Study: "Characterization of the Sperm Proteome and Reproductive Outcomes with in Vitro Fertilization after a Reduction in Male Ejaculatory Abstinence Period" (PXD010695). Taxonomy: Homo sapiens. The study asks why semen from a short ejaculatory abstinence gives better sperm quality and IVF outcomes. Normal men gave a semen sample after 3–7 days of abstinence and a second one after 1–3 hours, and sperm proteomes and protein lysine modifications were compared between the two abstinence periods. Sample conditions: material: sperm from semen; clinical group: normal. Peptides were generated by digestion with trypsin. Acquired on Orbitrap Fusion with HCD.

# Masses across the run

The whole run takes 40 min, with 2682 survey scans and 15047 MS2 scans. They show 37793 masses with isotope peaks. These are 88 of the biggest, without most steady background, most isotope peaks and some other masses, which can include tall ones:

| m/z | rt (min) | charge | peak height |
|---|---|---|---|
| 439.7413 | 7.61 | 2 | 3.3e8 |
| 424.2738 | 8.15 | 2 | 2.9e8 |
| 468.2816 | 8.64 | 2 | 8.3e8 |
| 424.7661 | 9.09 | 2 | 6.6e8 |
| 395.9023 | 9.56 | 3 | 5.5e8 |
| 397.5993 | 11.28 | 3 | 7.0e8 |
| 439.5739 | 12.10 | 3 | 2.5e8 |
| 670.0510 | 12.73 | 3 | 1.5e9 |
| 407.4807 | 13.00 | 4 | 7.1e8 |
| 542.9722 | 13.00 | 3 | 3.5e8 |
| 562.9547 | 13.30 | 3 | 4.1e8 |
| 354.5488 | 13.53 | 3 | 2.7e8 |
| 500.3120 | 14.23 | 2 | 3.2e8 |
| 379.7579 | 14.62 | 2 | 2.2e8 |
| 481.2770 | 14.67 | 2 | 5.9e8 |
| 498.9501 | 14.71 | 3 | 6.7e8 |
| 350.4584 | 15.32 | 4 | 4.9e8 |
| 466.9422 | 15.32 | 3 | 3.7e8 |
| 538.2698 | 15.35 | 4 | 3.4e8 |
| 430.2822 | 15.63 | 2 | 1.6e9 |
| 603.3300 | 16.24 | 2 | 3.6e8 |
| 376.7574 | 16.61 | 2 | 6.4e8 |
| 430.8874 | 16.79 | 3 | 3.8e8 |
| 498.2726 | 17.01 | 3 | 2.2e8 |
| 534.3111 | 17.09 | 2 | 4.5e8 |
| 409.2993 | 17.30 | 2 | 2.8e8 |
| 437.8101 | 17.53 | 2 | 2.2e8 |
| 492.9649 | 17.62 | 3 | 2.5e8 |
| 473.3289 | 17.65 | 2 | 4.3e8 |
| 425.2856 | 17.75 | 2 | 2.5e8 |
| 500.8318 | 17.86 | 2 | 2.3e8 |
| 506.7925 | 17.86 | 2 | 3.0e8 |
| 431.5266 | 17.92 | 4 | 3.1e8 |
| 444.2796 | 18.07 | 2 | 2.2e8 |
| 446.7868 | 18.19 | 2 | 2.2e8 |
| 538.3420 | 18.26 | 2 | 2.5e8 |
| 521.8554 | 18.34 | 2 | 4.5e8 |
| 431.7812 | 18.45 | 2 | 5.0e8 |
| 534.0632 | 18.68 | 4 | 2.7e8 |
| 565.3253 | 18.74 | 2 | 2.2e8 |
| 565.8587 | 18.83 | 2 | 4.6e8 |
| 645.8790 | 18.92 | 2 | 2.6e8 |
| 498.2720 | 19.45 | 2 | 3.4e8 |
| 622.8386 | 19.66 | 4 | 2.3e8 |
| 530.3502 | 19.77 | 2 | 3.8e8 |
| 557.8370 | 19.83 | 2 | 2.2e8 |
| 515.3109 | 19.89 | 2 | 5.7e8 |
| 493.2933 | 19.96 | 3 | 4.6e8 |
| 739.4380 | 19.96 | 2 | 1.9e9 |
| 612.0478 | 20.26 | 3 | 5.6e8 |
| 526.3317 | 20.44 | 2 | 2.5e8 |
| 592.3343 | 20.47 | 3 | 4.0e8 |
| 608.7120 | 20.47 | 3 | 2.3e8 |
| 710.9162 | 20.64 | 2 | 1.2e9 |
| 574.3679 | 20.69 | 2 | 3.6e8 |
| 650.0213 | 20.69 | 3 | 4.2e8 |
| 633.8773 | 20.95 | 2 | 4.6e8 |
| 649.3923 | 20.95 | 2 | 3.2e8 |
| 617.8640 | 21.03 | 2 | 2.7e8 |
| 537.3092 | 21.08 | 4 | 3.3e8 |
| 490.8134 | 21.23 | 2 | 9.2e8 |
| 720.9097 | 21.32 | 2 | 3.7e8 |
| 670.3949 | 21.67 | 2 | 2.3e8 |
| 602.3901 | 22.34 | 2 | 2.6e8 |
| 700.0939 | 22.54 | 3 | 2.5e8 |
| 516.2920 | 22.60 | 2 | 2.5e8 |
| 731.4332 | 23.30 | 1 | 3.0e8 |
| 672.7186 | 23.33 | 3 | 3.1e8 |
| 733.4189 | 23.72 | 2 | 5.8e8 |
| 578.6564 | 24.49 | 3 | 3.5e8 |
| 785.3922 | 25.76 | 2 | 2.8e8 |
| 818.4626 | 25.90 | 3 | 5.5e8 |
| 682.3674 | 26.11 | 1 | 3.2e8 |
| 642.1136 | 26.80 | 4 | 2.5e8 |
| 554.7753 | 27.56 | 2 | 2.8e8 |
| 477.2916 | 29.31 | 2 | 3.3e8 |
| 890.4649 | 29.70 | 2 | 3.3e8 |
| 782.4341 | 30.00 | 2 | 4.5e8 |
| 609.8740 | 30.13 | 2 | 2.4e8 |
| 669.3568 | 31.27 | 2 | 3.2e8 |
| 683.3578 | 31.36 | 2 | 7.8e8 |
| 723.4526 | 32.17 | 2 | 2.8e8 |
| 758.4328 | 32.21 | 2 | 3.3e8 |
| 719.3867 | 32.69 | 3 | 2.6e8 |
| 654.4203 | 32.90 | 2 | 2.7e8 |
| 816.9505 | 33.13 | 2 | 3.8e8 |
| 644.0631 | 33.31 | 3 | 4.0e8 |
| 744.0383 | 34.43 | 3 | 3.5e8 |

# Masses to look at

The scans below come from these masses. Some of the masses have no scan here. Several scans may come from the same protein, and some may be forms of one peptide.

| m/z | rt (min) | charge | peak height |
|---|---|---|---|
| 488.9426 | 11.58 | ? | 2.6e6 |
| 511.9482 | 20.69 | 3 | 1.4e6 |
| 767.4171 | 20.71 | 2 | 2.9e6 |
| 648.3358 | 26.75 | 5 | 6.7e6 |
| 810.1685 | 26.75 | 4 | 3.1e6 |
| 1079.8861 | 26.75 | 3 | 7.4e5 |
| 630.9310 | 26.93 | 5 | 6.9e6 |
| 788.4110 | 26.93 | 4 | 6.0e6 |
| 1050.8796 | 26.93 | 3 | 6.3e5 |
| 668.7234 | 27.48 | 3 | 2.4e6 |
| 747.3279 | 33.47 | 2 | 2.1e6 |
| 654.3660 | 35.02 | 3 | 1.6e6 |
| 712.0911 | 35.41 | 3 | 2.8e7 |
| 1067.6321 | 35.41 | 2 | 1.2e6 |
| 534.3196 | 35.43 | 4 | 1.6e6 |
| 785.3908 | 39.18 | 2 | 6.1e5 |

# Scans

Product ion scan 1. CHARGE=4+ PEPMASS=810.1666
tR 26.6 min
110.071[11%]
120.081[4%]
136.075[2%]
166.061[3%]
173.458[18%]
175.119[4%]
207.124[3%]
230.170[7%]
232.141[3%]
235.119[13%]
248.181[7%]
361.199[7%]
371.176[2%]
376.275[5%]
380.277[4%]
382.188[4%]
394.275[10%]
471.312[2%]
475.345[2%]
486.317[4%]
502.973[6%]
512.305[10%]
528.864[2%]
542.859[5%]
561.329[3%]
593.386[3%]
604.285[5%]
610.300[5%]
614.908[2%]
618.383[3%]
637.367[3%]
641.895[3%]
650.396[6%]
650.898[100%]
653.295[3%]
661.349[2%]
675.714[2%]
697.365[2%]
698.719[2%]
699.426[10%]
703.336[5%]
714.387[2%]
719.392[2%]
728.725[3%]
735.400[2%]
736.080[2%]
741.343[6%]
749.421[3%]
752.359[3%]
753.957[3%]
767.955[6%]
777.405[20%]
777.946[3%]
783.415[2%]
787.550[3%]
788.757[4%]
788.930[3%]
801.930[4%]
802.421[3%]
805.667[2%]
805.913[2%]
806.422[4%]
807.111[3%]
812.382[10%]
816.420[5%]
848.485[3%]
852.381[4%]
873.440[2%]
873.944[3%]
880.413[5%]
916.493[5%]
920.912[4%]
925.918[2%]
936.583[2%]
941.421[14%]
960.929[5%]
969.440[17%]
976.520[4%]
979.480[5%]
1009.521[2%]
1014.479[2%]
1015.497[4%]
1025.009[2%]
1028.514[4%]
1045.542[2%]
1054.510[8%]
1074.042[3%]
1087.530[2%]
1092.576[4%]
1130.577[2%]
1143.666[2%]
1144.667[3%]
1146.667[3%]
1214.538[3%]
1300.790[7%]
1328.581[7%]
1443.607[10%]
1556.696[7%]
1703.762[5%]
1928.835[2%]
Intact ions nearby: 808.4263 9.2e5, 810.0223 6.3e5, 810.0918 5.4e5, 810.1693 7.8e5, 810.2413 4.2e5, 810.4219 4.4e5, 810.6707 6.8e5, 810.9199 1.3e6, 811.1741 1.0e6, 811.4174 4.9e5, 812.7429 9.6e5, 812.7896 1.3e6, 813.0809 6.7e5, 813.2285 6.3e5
Assigned peaks:
m/z 110.071: immonium H
m/z 120.081: immonium F
m/z 175.119: y1
m/z 207.124: int. PH-CO
m/z 230.170: whole tag
m/z 235.119: int. PH
m/z 361.199: y2
m/z 371.176: y5++
m/z 382.188: int. PHF
m/z 394.275: b3++
m/z 486.317: b5++
m/z 512.305: b10+++
m/z 542.859: b6++
m/z 561.329: b11+++
m/z 593.386: b7++
m/z 604.285: y4
m/z 610.300: int. PHFID
m/z 637.367: b13+++
m/z 641.895: b8-H2O++
m/z 650.898: b8++
m/z 699.426: b9++
m/z 728.725: b15+++
m/z 741.343: y5
m/z 767.955: b10++
m/z 787.550: b3
m/z 805.667: prec-H2O++++
m/z 805.913: prec-NH3++++
m/z 812.382: y6
m/z 852.381: y13++
m/z 920.912: y14++
m/z 941.421: y7
m/z 960.929: y15-NH3++
m/z 969.440: y15++
m/z 1054.510: y8
m/z 1092.576: b15++
m/z 1214.538: y9
m/z 1300.790: b8
m/z 1328.581: y10
m/z 1443.607: y11
m/z 1556.696: y12
m/z 1703.762: y13
Peptide: [TMT6plex]-SK[TMT6plex]IPSITDPHFIDNC[Carbamidomethyl]IEAHNEWR [high, 99%]
From: GLIPR1-like protein 1 (GLIPR1L1, Q6UWM5)

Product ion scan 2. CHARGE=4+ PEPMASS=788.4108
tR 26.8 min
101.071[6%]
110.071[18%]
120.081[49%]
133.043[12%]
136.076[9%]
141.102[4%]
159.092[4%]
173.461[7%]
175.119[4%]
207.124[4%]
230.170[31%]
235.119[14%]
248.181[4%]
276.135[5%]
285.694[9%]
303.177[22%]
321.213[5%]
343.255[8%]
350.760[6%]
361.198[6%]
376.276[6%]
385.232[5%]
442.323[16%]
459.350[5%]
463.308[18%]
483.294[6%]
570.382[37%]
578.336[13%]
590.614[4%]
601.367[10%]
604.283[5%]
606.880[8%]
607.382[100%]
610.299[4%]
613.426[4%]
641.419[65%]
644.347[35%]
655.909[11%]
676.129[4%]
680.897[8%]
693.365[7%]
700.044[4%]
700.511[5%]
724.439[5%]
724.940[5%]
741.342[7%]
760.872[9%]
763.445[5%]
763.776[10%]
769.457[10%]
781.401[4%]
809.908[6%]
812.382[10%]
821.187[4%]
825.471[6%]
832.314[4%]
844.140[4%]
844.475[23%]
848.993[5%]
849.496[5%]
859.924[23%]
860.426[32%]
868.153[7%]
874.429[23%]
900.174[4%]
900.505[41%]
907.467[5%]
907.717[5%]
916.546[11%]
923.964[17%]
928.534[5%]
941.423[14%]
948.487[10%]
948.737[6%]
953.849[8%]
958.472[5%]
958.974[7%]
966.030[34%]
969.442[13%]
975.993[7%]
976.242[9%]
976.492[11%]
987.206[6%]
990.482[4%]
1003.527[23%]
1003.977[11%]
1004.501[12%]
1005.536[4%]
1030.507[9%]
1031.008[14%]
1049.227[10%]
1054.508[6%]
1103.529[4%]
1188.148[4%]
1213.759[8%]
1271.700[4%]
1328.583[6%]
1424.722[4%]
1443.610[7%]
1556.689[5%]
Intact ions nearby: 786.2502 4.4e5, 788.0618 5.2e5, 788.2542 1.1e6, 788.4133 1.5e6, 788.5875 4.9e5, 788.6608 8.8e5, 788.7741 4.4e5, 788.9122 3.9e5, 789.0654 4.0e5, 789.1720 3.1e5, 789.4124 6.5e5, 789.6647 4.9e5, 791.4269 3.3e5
Against scan 1, this peptide measures about 87.02 Da lighter. The peaks in common include that scan's y5, y6, y7, y8, y10, y11, y12 and y15++. Shifted by that mass, divided by the ion's charge: scan 1's b3 to 700.511 (b2 here), b3++ to 350.760 (b2++ here), b8 to 1213.759 (b7 here), b8++ to 607.382 (b7++ here), b9++ to 655.909 (b8++ here).
Assigned peaks:
m/z 110.071: immonium H
m/z 120.081: immonium F
m/z 133.043: immonium C(cam)
m/z 159.092: immonium W
m/z 175.119: y1
m/z 230.170: whole tag
m/z 350.760: b2++
m/z 361.198: y2
m/z 483.294: b9+++
m/z 604.283: y4
m/z 607.382: b7++
m/z 610.299: int. PHFID
m/z 655.909: b8++
m/z 700.511: b2
m/z 724.439: b9++
m/z 724.940: b9++ M+1
m/z 741.342: y5
m/z 812.382: y6
m/z 941.423: y7
m/z 969.442: y15++
m/z 1054.508: y8
m/z 1213.759: b7
m/z 1328.583: y10
m/z 1443.610: y11
m/z 1556.689: y12
Peptide: [TMT6plex]-K[TMT6plex]IPSITDPHFIDNC[Carbamidomethyl]IEAHNEWR [high, 99%]
From: GLIPR1-like protein 1 (GLIPR1L1, Q6UWM5)

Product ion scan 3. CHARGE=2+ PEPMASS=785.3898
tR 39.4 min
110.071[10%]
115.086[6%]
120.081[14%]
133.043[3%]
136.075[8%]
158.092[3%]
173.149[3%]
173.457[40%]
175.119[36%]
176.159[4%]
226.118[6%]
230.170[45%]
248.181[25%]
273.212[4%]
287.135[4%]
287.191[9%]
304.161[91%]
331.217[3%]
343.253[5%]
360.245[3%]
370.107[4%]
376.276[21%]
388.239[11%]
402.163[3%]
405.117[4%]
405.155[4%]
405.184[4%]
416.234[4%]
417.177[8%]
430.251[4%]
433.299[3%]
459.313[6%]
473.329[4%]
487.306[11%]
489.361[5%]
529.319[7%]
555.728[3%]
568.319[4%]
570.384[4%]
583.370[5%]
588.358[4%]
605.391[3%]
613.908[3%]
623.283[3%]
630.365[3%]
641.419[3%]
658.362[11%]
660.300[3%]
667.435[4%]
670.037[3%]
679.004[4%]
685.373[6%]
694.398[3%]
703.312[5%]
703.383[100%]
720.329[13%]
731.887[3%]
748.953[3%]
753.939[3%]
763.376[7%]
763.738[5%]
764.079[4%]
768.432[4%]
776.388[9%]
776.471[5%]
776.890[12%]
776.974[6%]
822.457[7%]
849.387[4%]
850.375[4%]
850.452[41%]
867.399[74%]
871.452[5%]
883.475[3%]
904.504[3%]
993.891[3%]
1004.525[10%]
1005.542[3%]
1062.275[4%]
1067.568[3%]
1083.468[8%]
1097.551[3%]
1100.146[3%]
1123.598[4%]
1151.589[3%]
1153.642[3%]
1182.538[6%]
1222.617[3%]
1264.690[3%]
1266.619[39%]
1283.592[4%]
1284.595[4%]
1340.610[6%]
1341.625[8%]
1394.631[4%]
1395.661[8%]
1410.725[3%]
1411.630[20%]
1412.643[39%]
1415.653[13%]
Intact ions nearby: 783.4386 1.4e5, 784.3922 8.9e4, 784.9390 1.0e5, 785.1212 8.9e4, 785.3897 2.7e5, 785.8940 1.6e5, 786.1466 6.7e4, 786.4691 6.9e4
Assigned peaks:
m/z 120.081: immonium F
m/z 158.092: y1-NH3
m/z 175.119: y1
m/z 230.170: whole tag
m/z 287.135: y2-NH3
m/z 287.191: b1
m/z 304.161: y2
m/z 360.245: a2
m/z 388.239: b2
m/z 402.163: y3-NH3
m/z 417.177: int. DFPG
m/z 459.313: a3
m/z 487.306: b3
m/z 588.358: b4
m/z 623.283: y5
m/z 685.373: b5-H2O
m/z 703.312: y6-NH3
m/z 703.383: b5
m/z 720.329: y6
m/z 776.388: prec-H2O++
m/z 776.890: prec-H2O++ M+1
m/z 822.457: a6
m/z 849.387: y7-H2O
m/z 850.375: y7-NH3
m/z 850.452: b6
m/z 867.399: y7
m/z 1004.525: b8
m/z 1083.468: y9
m/z 1123.598: a9
m/z 1151.589: b9
m/z 1182.538: y10
m/z 1266.619: b10
m/z 1283.592: y11
m/z 1284.595: y11 M+1
m/z 1395.661: b11
Peptide: [TMT6plex]-GTVTDFPGFDER [high, 99%]
From: Annexin A5 (ANXA5, P08758)

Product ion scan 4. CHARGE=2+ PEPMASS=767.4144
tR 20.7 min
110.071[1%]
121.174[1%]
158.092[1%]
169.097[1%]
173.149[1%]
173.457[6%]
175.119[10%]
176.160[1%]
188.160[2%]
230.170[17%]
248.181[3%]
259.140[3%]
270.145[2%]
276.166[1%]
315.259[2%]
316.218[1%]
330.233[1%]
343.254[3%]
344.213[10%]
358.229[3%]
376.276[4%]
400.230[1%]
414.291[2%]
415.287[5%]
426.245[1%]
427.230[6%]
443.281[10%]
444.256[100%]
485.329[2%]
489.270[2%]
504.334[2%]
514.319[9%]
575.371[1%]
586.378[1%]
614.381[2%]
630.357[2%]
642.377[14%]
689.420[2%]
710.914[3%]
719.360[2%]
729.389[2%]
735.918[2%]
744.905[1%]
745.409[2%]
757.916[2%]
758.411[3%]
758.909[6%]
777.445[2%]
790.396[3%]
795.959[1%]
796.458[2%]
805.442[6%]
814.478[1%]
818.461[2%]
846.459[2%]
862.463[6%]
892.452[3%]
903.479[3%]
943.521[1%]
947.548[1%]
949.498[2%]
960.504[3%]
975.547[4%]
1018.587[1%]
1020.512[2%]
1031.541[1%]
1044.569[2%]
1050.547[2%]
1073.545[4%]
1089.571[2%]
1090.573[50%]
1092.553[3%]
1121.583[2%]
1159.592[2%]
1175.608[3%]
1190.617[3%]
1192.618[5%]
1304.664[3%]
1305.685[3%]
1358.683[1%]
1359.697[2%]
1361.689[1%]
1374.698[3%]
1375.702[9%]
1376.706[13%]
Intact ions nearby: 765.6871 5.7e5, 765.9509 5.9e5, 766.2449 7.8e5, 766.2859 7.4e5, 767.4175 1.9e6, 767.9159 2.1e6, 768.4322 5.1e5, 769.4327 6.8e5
Assigned peaks:
m/z 158.092: y1-NH3
m/z 169.097: int. PA
m/z 175.119: y1
m/z 230.170: whole tag
m/z 259.140: y2-NH3
m/z 270.145: int. PAT
m/z 276.166: y2
m/z 316.218: a1
m/z 344.213: b1
m/z 415.287: a2
m/z 426.245: y4-H2O
m/z 427.230: y4-NH3
m/z 443.281: b2
m/z 444.256: y4
m/z 514.319: b3
m/z 614.381: a4
m/z 642.377: b4
m/z 729.389: y7
m/z 758.411: prec-H2O++
m/z 777.445: a5
m/z 805.442: b5
m/z 862.463: b6
m/z 892.452: y8
m/z 947.548: a7
m/z 975.547: b7
m/z 1020.512: y9
m/z 1073.545: b8-NH3
m/z 1090.573: b8
m/z 1190.617: y11
Peptide: [TMT6plex]-NVAQYGLDPATR [high, 99%]
From: [F-actin]-monooxygenase MICAL1 (MICAL1, Q8TDZ2)
Apparently also in the isolation window: [TMT6plex]-IAATMENAQK[TMT6plex], charge 2, m/z 767.94; its peaks: y1 376.276, b2 414.291, b3 485.329, y2 504.334, y3 575.371, b4 586.378, y5 818.461, b6 846.459, y6 949.498, b7 960.504, b8 1031.541, y7 1050.547, y8 1121.583, b9 1159.592, y9 1192.618

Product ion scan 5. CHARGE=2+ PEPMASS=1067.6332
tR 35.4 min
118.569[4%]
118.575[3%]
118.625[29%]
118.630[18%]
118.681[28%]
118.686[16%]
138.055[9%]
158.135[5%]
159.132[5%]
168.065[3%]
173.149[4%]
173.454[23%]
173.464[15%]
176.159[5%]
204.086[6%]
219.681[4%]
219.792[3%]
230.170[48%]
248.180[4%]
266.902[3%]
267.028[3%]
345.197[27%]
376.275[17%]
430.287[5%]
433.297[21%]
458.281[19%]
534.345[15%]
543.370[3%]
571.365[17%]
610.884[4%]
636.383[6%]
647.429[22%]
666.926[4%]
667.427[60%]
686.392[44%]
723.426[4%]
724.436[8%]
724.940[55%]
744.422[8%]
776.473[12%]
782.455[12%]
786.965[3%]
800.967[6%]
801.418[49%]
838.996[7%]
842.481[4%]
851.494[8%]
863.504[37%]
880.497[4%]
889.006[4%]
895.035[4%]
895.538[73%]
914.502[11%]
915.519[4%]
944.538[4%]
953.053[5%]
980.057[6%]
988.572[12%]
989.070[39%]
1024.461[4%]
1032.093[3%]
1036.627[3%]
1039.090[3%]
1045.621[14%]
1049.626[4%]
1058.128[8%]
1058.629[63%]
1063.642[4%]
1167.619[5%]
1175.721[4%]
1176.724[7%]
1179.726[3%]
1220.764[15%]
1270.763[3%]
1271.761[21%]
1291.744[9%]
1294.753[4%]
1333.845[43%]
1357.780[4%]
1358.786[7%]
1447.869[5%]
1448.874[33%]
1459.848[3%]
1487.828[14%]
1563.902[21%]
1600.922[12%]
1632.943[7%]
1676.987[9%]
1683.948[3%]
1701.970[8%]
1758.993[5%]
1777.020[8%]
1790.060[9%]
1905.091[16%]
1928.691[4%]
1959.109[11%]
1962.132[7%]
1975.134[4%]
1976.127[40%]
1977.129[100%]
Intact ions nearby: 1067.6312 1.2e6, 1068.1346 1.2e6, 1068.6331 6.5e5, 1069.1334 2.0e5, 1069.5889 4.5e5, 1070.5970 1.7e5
Assigned peaks:
m/z 230.170: whole tag
m/z 345.197: b1
m/z 376.275: y1
m/z 430.287: a2
m/z 433.297: y2
m/z 458.281: b2
m/z 534.345: y3
m/z 543.370: a3
m/z 571.365: b3
m/z 610.884: y7++
m/z 636.383: b7++
m/z 647.429: y4
m/z 667.427: y8++
m/z 686.392: b4
m/z 724.940: y9++
m/z 744.422: b9++
m/z 776.473: y5
m/z 782.455: y10++
m/z 800.967: b10++
m/z 801.418: b5
m/z 838.996: y11++
m/z 842.481: b11-H2O++
m/z 851.494: b11++
m/z 863.504: y6
m/z 895.538: y12++
m/z 914.502: b6
m/z 1058.629: prec-H2O++
m/z 1220.764: y7
m/z 1271.761: b7
m/z 1333.845: y8
m/z 1358.786: b8
m/z 1448.874: y9
m/z 1459.848: a9
m/z 1487.828: b9
m/z 1563.902: y10
m/z 1600.922: b10
m/z 1676.987: y11
m/z 1683.948: b11-H2O
m/z 1701.970: b11
m/z 1758.993: b12
m/z 1790.060: y12
Peptide: [TMT6plex]-DLLDDLK[TMT6plex]SELTGK[TMT6plex] [high, 99%]
From: Annexin A5 (ANXA5, P08758)

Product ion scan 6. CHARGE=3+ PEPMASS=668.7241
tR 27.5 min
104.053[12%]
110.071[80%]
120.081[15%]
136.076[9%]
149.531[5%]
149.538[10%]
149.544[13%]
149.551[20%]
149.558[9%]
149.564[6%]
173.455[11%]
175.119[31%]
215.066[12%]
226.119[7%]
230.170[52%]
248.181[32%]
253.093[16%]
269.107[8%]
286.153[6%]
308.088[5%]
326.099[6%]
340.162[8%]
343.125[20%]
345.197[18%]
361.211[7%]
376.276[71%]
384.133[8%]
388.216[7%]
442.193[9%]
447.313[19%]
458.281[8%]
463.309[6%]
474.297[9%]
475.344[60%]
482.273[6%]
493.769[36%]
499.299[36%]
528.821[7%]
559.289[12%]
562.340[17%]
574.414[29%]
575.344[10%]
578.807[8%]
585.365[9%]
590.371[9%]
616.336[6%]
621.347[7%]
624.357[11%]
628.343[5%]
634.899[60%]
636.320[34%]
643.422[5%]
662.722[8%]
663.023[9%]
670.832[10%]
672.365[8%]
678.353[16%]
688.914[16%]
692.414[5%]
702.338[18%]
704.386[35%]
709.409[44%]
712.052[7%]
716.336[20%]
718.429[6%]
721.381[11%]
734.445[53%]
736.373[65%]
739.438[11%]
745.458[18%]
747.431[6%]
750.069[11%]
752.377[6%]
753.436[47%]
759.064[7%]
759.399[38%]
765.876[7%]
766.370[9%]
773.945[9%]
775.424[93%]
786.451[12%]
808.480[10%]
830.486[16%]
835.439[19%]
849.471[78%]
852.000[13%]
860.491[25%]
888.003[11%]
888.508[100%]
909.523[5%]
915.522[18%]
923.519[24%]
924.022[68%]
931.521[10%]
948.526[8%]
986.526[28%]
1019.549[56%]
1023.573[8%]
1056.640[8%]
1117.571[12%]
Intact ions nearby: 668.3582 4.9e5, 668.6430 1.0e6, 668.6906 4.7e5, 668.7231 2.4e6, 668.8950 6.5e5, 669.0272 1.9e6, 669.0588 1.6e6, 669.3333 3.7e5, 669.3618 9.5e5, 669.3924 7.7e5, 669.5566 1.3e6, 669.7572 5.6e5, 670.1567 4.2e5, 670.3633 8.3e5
Assigned peaks:
m/z 136.076: immonium Y
m/z 175.119: y1
m/z 230.170: whole tag
m/z 286.153: y2-NH3
m/z 345.197: b1
m/z 458.281: b2
m/z 482.273: y4-NH3
m/z 499.299: y4
m/z 528.821: y7++
m/z 585.365: y8++
m/z 621.347: b3
m/z 628.343: y5
m/z 634.899: y9++
m/z 662.722: prec-H2O+++
m/z 688.914: b8++
m/z 692.414: y10++
m/z 736.373: b4
m/z 753.436: b9++
m/z 773.945: y11++
m/z 830.486: y12++
m/z 835.439: b5
m/z 915.522: b12++
m/z 948.526: b6
m/z 1056.640: y7
Peptide: [TMT6plex]-DLYDVLAK[TMT6plex]EPVQR [high, 99%]
From: [F-actin]-monooxygenase MICAL1 (MICAL1, Q8TDZ2)
Apparently also in the isolation window: [TMT6plex]-MLTEAIMHDC[Carbamidomethyl]VVK[TMT6plex], charge 3, m/z 669.03; its peaks: y1 376.276, b2 474.297, y2 475.344, y3 574.414, b3 575.344, b4 704.386, y4 734.445, b5 775.424, y5 849.471, b6 888.508, y6 986.526, b7 1019.549, y7 1117.571

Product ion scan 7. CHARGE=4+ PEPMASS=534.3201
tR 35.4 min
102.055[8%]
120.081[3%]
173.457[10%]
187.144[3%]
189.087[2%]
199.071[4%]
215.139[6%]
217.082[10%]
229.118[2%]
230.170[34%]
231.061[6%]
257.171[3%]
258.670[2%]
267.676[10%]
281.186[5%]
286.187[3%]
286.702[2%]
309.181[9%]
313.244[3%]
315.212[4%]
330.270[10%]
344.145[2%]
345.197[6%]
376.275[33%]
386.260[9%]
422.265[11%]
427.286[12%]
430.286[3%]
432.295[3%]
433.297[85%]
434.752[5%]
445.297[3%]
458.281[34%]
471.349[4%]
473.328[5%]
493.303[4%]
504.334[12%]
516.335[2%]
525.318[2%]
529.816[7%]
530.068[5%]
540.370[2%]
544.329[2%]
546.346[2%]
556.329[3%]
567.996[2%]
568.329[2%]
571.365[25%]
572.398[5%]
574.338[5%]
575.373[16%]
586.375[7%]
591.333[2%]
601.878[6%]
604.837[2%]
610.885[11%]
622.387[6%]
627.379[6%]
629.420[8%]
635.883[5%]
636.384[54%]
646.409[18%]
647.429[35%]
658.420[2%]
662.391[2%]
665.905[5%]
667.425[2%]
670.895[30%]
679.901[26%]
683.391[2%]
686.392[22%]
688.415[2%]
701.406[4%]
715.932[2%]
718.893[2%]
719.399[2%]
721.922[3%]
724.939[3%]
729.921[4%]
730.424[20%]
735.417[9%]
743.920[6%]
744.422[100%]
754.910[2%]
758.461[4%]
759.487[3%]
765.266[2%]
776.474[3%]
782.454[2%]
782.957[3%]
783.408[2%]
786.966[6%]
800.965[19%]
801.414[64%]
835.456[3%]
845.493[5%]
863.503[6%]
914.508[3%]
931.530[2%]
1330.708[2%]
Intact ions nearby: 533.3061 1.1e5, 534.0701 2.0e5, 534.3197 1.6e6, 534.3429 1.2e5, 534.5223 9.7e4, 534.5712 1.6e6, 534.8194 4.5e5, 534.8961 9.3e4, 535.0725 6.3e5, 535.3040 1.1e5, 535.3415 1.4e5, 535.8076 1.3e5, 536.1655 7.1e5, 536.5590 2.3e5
Same neutral mass as scan 5, at another charge and at about the same time. The peaks in common include that scan's y2, y4, y5, y6, y7++, y8++, y9++ and y10++.
Assigned peaks:
m/z 102.055: immonium E
m/z 187.144: int. LT-CO
m/z 189.087: int. SE-CO
m/z 199.071: int. SE-H2O
m/z 215.139: int. LT
m/z 217.082: int. SE
m/z 229.118: int. LD
m/z 230.170: whole tag
m/z 231.061: int. DD
m/z 258.670: y3-H2O++
m/z 267.676: y3++
m/z 315.212: y4-H2O++
m/z 344.145: int. LDD
m/z 345.197: b1
m/z 376.275: y1
m/z 427.286: int. K[TMT6plex]S-H2O
m/z 430.286: a2
m/z 433.297: y2
m/z 445.297: int. K[TMT6plex]S
m/z 458.281: b2
m/z 471.349: int. LK[TMT6plex]
m/z 516.335: y3-H2O
m/z 529.816: prec-H2O++++
m/z 530.068: prec-NH3++++
m/z 556.329: int. K[TMT6plex]SE-H2O
m/z 571.365: b3
m/z 574.338: int. K[TMT6plex]SE
m/z 586.375: int. DLK[TMT6plex]
m/z 601.878: y7-H2O++
m/z 610.885: y7++
m/z 627.379: b7-H2O++
m/z 629.420: y4-H2O
m/z 636.384: b7++
m/z 647.429: y4
m/z 658.420: y8-H2O++
m/z 667.425: y8++
m/z 670.895: b8-H2O++
m/z 679.901: b8++
m/z 686.392: b4
m/z 701.406: int. DDLK[TMT6plex]
m/z 715.932: y9-H2O++
m/z 724.939: y9++
m/z 735.417: b9-H2O++
m/z 744.422: b9++
m/z 758.461: y5-H2O
m/z 776.474: y5
m/z 782.454: y10++
m/z 782.957: y10++ M+1
m/z 783.408: b5-H2O
m/z 800.965: b10++
m/z 801.414: b5
m/z 845.493: y6-H2O
m/z 863.503: y6
m/z 914.508: b6
Peptide: [TMT6plex]-DLLDDLK[TMT6plex]SELTGK[TMT6plex] [high, 99%]
From: Annexin A5 (ANXA5, P08758)

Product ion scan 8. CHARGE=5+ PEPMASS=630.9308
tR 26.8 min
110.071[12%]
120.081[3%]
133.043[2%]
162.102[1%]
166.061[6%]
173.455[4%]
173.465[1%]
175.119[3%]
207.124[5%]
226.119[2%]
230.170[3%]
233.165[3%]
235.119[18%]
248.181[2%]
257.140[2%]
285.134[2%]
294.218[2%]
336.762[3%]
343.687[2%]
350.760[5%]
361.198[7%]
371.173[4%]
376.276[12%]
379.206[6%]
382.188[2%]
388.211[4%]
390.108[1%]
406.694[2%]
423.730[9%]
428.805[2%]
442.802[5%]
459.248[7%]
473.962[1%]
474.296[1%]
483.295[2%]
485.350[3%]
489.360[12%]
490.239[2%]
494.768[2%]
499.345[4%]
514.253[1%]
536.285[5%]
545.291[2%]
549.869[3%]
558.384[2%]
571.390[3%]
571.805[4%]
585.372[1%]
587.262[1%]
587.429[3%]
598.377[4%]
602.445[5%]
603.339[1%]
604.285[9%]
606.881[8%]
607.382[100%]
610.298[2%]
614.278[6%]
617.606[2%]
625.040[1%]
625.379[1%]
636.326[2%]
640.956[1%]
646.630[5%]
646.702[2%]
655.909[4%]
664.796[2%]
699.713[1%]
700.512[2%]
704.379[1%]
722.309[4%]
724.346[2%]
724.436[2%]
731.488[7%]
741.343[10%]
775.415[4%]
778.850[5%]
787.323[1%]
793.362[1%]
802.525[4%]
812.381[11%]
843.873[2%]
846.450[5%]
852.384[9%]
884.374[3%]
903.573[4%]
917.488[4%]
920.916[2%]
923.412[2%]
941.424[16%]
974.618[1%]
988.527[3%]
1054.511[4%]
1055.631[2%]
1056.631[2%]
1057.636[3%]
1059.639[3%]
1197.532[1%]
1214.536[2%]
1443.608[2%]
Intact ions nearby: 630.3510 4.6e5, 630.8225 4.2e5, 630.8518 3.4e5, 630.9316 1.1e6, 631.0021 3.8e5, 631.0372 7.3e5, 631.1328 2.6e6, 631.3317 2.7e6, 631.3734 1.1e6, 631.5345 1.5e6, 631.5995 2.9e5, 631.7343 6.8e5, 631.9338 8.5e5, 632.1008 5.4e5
The same neutral mass as scan 2, at another charge and at about the same time. Shared peaks include that scan's y1, y2, y4, y5, y6, y7, y8 and y11.
Assigned peaks:
m/z 110.071: immonium H
m/z 120.081: immonium F
m/z 133.043: immonium C(cam)
m/z 175.119: y1
m/z 207.124: int. PH-CO
m/z 230.170: whole tag
m/z 235.119: int. PH
m/z 257.140: int. HF-CO
m/z 285.134: int. HF
m/z 294.218: b1++
m/z 350.760: b2++
m/z 361.198: y2
m/z 371.173: y5++
m/z 382.188: int. PHF
m/z 390.108: int. DNC[Carbamidomethyl]
m/z 406.694: y6++
m/z 442.802: b4++
m/z 483.295: b9+++
m/z 490.239: y3
m/z 499.345: b5++
m/z 514.253: int. PSITD
m/z 549.869: b6++
m/z 587.262: y4-NH3
m/z 587.429: b1
m/z 598.377: b7-H2O++
m/z 604.285: y4
m/z 607.382: b7++
m/z 610.298: int. PHFID
m/z 614.278: y14+++
m/z 646.630: y15+++
m/z 655.909: b8++
m/z 664.796: y10++
m/z 699.713: b14+++
m/z 700.512: b2
m/z 722.309: y11++
m/z 724.346: int. PHFIDN
m/z 724.436: b9++
m/z 741.343: y5
m/z 778.850: y12++
m/z 812.381: y6
m/z 843.873: y13-NH3++
m/z 852.384: y13++
m/z 920.916: y14++
m/z 923.412: y7-H2O
m/z 941.424: y7
m/z 1054.511: y8
m/z 1214.536: y9
m/z 1443.608: y11
Peptide: [TMT6plex]-K[TMT6plex]IPSITDPHFIDNC[Carbamidomethyl]IEAHNEWR [high, 99%]
From: GLIPR1-like protein 1 (GLIPR1L1, Q6UWM5)

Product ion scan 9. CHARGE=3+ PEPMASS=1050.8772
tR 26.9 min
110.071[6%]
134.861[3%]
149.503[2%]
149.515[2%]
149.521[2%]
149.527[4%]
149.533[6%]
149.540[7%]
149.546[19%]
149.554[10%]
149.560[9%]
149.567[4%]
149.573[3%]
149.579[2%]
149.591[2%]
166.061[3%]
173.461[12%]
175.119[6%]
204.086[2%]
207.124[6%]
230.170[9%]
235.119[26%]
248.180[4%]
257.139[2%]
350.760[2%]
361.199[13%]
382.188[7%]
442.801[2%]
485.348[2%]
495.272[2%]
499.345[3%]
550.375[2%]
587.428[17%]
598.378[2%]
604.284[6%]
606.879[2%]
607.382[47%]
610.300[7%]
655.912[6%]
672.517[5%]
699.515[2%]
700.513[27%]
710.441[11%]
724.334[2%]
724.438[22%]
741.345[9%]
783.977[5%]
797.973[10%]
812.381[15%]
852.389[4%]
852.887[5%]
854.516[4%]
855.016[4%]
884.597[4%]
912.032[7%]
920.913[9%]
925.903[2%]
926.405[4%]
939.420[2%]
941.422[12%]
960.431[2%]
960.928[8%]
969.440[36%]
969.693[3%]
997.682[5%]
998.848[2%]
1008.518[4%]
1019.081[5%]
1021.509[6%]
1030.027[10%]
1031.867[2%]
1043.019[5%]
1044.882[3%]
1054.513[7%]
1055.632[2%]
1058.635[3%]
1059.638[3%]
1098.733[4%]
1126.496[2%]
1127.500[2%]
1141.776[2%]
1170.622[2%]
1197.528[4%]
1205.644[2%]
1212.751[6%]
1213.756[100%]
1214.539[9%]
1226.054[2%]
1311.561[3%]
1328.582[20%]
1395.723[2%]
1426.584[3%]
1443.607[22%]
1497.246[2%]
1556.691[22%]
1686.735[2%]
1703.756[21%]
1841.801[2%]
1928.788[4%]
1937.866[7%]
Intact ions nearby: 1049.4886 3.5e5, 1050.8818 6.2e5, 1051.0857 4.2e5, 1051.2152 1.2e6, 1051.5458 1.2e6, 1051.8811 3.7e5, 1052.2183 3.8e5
Same neutral mass as scan 2, at another charge and at about the same time. Shared peaks include scan 2's y5, y6, y7, y8, y10, y11, y12 and y15++.
Assigned peaks:
m/z 110.071: immonium H
m/z 175.119: y1
m/z 207.124: int. PH-CO
m/z 230.170: whole tag
m/z 235.119: int. PH
m/z 350.760: b2++
m/z 361.199: y2
m/z 382.188: int. PHF
m/z 442.801: b4++
m/z 495.272: int. PHFI
m/z 499.345: b5++
m/z 587.428: b1
m/z 598.378: b7-H2O++
m/z 604.284: y4
m/z 607.382: b7++
m/z 610.300: int. PHFID
m/z 655.912: b8++
m/z 672.517: a2
m/z 700.513: b2
m/z 724.438: b9++
m/z 741.345: y5
m/z 797.973: b10++
m/z 812.381: y6
m/z 852.389: y13++
m/z 852.887: y13++ M+1
m/z 854.516: b11++
m/z 855.016: b11++ M+1
m/z 884.597: b4
m/z 912.032: b12++
m/z 920.913: y14++
m/z 941.422: y7
m/z 960.431: y15-H2O++
m/z 960.928: y15-NH3++
m/z 969.440: y15++
m/z 969.693: a5
m/z 997.682: b5
m/z 1044.882: prec-H2O+++
m/z 1054.513: y8
m/z 1098.733: b6
m/z 1205.644: b17++
m/z 1213.756: b7
m/z 1214.539: y9
m/z 1226.054: y20++
m/z 1311.561: y10-NH3
m/z 1328.582: y10
m/z 1395.723: b20++
m/z 1426.584: y11-NH3
m/z 1443.607: y11
m/z 1556.691: y12
m/z 1686.735: y13-NH3
m/z 1703.756: y13
m/z 1937.866: y15
Peptide: [TMT6plex]-K[TMT6plex]IPSITDPHFIDNC[Carbamidomethyl]IEAHNEWR [high, 99%]
From: GLIPR1-like protein 1 (GLIPR1L1, Q6UWM5)

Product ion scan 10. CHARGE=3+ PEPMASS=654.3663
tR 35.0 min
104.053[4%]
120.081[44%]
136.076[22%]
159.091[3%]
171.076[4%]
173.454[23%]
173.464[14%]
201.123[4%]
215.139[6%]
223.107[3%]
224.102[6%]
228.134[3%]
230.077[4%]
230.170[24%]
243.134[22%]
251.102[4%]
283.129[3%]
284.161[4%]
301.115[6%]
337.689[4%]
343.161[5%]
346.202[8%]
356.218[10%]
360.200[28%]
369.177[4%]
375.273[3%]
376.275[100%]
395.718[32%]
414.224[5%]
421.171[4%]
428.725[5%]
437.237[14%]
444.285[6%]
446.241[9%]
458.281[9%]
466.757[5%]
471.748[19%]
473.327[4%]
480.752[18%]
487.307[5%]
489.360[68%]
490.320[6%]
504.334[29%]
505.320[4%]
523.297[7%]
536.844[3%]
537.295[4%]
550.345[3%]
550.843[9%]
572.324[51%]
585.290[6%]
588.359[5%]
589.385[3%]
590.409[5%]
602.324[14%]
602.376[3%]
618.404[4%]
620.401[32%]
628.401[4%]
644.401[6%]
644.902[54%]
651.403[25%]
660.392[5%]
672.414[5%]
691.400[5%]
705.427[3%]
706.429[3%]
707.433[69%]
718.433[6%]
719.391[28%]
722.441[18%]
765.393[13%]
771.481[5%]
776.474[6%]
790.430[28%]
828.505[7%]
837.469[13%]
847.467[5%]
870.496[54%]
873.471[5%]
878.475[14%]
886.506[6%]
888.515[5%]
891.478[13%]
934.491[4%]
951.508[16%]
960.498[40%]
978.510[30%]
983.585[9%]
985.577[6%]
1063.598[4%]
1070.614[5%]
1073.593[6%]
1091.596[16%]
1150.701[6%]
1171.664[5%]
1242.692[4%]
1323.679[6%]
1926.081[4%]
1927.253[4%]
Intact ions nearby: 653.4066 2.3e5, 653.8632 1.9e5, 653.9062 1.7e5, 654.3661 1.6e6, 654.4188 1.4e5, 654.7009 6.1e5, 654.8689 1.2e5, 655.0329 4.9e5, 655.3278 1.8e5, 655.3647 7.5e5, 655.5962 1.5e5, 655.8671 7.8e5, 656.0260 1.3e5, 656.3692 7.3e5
Assigned peaks:
m/z 104.053: immonium M
m/z 120.081: immonium F
m/z 136.076: immonium Y
m/z 201.123: int. SL
m/z 223.107: int. YS-CO
m/z 230.170: whole tag
m/z 251.102: int. YS
m/z 360.200: b3++
m/z 376.275: y1
m/z 395.718: b4++
m/z 437.237: b5-H2O++
m/z 446.241: b5++
m/z 458.281: b1
m/z 480.752: b6-H2O++
m/z 489.360: y2
m/z 537.295: b7-H2O++
m/z 572.324: b2
m/z 620.401: y3
m/z 691.400: a3
m/z 707.433: y4
m/z 719.391: b3
m/z 790.430: b4
m/z 870.496: y5
m/z 873.471: b5-H2O
m/z 891.478: b5
m/z 960.498: b6-H2O
m/z 978.510: b6
m/z 983.585: y6
m/z 1063.598: a7
m/z 1070.614: y7
m/z 1073.593: b7-H2O
m/z 1091.596: b7
m/z 1171.664: y8
m/z 1242.692: y9
m/z 1323.679: b9-H2O
Peptide: [TMT6plex]-K[Succinyl]NFATSLYSMIK[TMT6plex] [fairly high, 90%]
From: Annexin A5 (ANXA5, P08758)

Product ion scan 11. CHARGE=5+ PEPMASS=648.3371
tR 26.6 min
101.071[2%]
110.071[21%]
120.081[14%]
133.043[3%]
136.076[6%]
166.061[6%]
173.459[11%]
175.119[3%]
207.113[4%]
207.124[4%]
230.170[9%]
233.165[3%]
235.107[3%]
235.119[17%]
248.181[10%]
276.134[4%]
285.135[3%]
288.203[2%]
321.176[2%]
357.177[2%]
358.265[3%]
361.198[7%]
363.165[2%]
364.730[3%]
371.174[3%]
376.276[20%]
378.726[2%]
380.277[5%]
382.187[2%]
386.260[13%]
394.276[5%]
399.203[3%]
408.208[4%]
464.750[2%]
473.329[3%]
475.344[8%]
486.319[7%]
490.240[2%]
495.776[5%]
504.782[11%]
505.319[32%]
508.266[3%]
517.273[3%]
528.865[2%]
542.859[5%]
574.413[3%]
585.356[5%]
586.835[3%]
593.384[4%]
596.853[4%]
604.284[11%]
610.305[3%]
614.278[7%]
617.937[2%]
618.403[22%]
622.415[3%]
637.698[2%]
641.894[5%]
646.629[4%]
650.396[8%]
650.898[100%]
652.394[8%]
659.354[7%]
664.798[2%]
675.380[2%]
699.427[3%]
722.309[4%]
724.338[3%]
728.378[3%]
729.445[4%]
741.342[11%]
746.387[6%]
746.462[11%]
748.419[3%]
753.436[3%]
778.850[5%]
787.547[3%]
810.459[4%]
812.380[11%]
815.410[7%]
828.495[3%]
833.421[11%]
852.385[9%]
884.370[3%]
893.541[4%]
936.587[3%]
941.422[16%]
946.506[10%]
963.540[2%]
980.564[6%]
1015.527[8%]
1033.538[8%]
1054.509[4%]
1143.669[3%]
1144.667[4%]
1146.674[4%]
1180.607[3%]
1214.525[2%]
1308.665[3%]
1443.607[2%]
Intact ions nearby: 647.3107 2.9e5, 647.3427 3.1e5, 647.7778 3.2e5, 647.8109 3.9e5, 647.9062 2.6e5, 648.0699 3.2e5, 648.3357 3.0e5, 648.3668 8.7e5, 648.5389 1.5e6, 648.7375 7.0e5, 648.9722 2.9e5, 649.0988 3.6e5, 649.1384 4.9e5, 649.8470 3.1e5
The same neutral mass as scan 1, at another charge and at about the same time. Shared peaks include scan 1's y4, y5, y5++, y6, y7, y8, y11 and y13++.
Assigned peaks:
m/z 110.071: immonium H
m/z 120.081: immonium F
m/z 133.043: immonium C(cam)
m/z 175.119: y1
m/z 207.124: int. PH-CO
m/z 230.170: whole tag
m/z 235.119: int. PH
m/z 285.135: int. HF
m/z 361.198: y2
m/z 371.174: y5++
m/z 382.187: int. PHF
m/z 394.276: b3++
m/z 486.319: b5++
m/z 490.240: y3
m/z 542.859: b6++
m/z 593.384: b7++
m/z 604.284: y4
m/z 614.278: y14+++
m/z 641.894: b8-H2O++
m/z 646.629: y15+++
m/z 650.898: b8++
m/z 664.798: y10++
m/z 675.380: b14+++
m/z 699.427: b9++
m/z 722.309: y11++
m/z 724.338: int. PHFIDN
m/z 741.342: y5
m/z 778.850: y12++
m/z 787.547: b3
m/z 812.380: y6
m/z 852.385: y13++
m/z 941.422: y7
m/z 1054.509: y8
m/z 1443.607: y11
Peptide: [TMT6plex]-SK[TMT6plex]IPSITDPHFIDNC[Carbamidomethyl]IEAHNEWR [high, 99%]
From: GLIPR1-like protein 1 (GLIPR1L1, Q6UWM5)

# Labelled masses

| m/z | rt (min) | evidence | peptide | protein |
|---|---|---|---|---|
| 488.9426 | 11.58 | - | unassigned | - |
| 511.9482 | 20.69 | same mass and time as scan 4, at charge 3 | [TMT6plex]-NVAQYGLDPATR | MICAL1 |
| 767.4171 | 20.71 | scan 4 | [TMT6plex]-NVAQYGLDPATR | MICAL1 |
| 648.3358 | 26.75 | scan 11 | [TMT6plex]-SK[TMT6plex]IPSITDPHFIDNC[Carbamidomethyl]IEAHNEWR | GLIPR1L1 |
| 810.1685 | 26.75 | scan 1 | [TMT6plex]-SK[TMT6plex]IPSITDPHFIDNC[Carbamidomethyl]IEAHNEWR | GLIPR1L1 |
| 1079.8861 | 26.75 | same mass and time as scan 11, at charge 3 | [TMT6plex]-SK[TMT6plex]IPSITDPHFIDNC[Carbamidomethyl]IEAHNEWR | GLIPR1L1 |
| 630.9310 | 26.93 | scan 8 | [TMT6plex]-K[TMT6plex]IPSITDPHFIDNC[Carbamidomethyl]IEAHNEWR | GLIPR1L1 |
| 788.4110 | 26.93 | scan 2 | [TMT6plex]-K[TMT6plex]IPSITDPHFIDNC[Carbamidomethyl]IEAHNEWR | GLIPR1L1 |
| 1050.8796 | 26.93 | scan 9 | [TMT6plex]-K[TMT6plex]IPSITDPHFIDNC[Carbamidomethyl]IEAHNEWR | GLIPR1L1 |
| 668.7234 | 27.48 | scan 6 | [TMT6plex]-DLYDVLAK[TMT6plex]EPVQR | MICAL1 |
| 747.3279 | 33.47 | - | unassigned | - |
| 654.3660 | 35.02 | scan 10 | [TMT6plex]-K[Succinyl]NFATSLYSMIK[TMT6plex] | ANXA5 |
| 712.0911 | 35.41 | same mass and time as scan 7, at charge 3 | [TMT6plex]-DLLDDLK[TMT6plex]SELTGK[TMT6plex] | ANXA5 |
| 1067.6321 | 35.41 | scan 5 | [TMT6plex]-DLLDDLK[TMT6plex]SELTGK[TMT6plex] | ANXA5 |
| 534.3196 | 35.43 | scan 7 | [TMT6plex]-DLLDDLK[TMT6plex]SELTGK[TMT6plex] | ANXA5 |
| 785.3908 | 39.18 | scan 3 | [TMT6plex]-GTVTDFPGFDER | ANXA5 |

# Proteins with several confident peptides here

- Scans 1, 2, 8, 9 and 11: 2 peptides of GLIPR1-like protein 1 (GLIPR1L1, Q6UWM5). These scans cover residues 23-45 of its 242 residues.
- Scans 3, 5, 7 and 10: 3 peptides of Annexin A5 (ANXA5, P08758). These scans cover residues 7-18, 64-76 and 290-301 of its 320 residues.
- Scans 4 and 6: 2 peptides of [F-actin]-monooxygenase MICAL1 (MICAL1, Q8TDZ2). These scans cover residues 454-465 and 481-493 of its 1067 residues.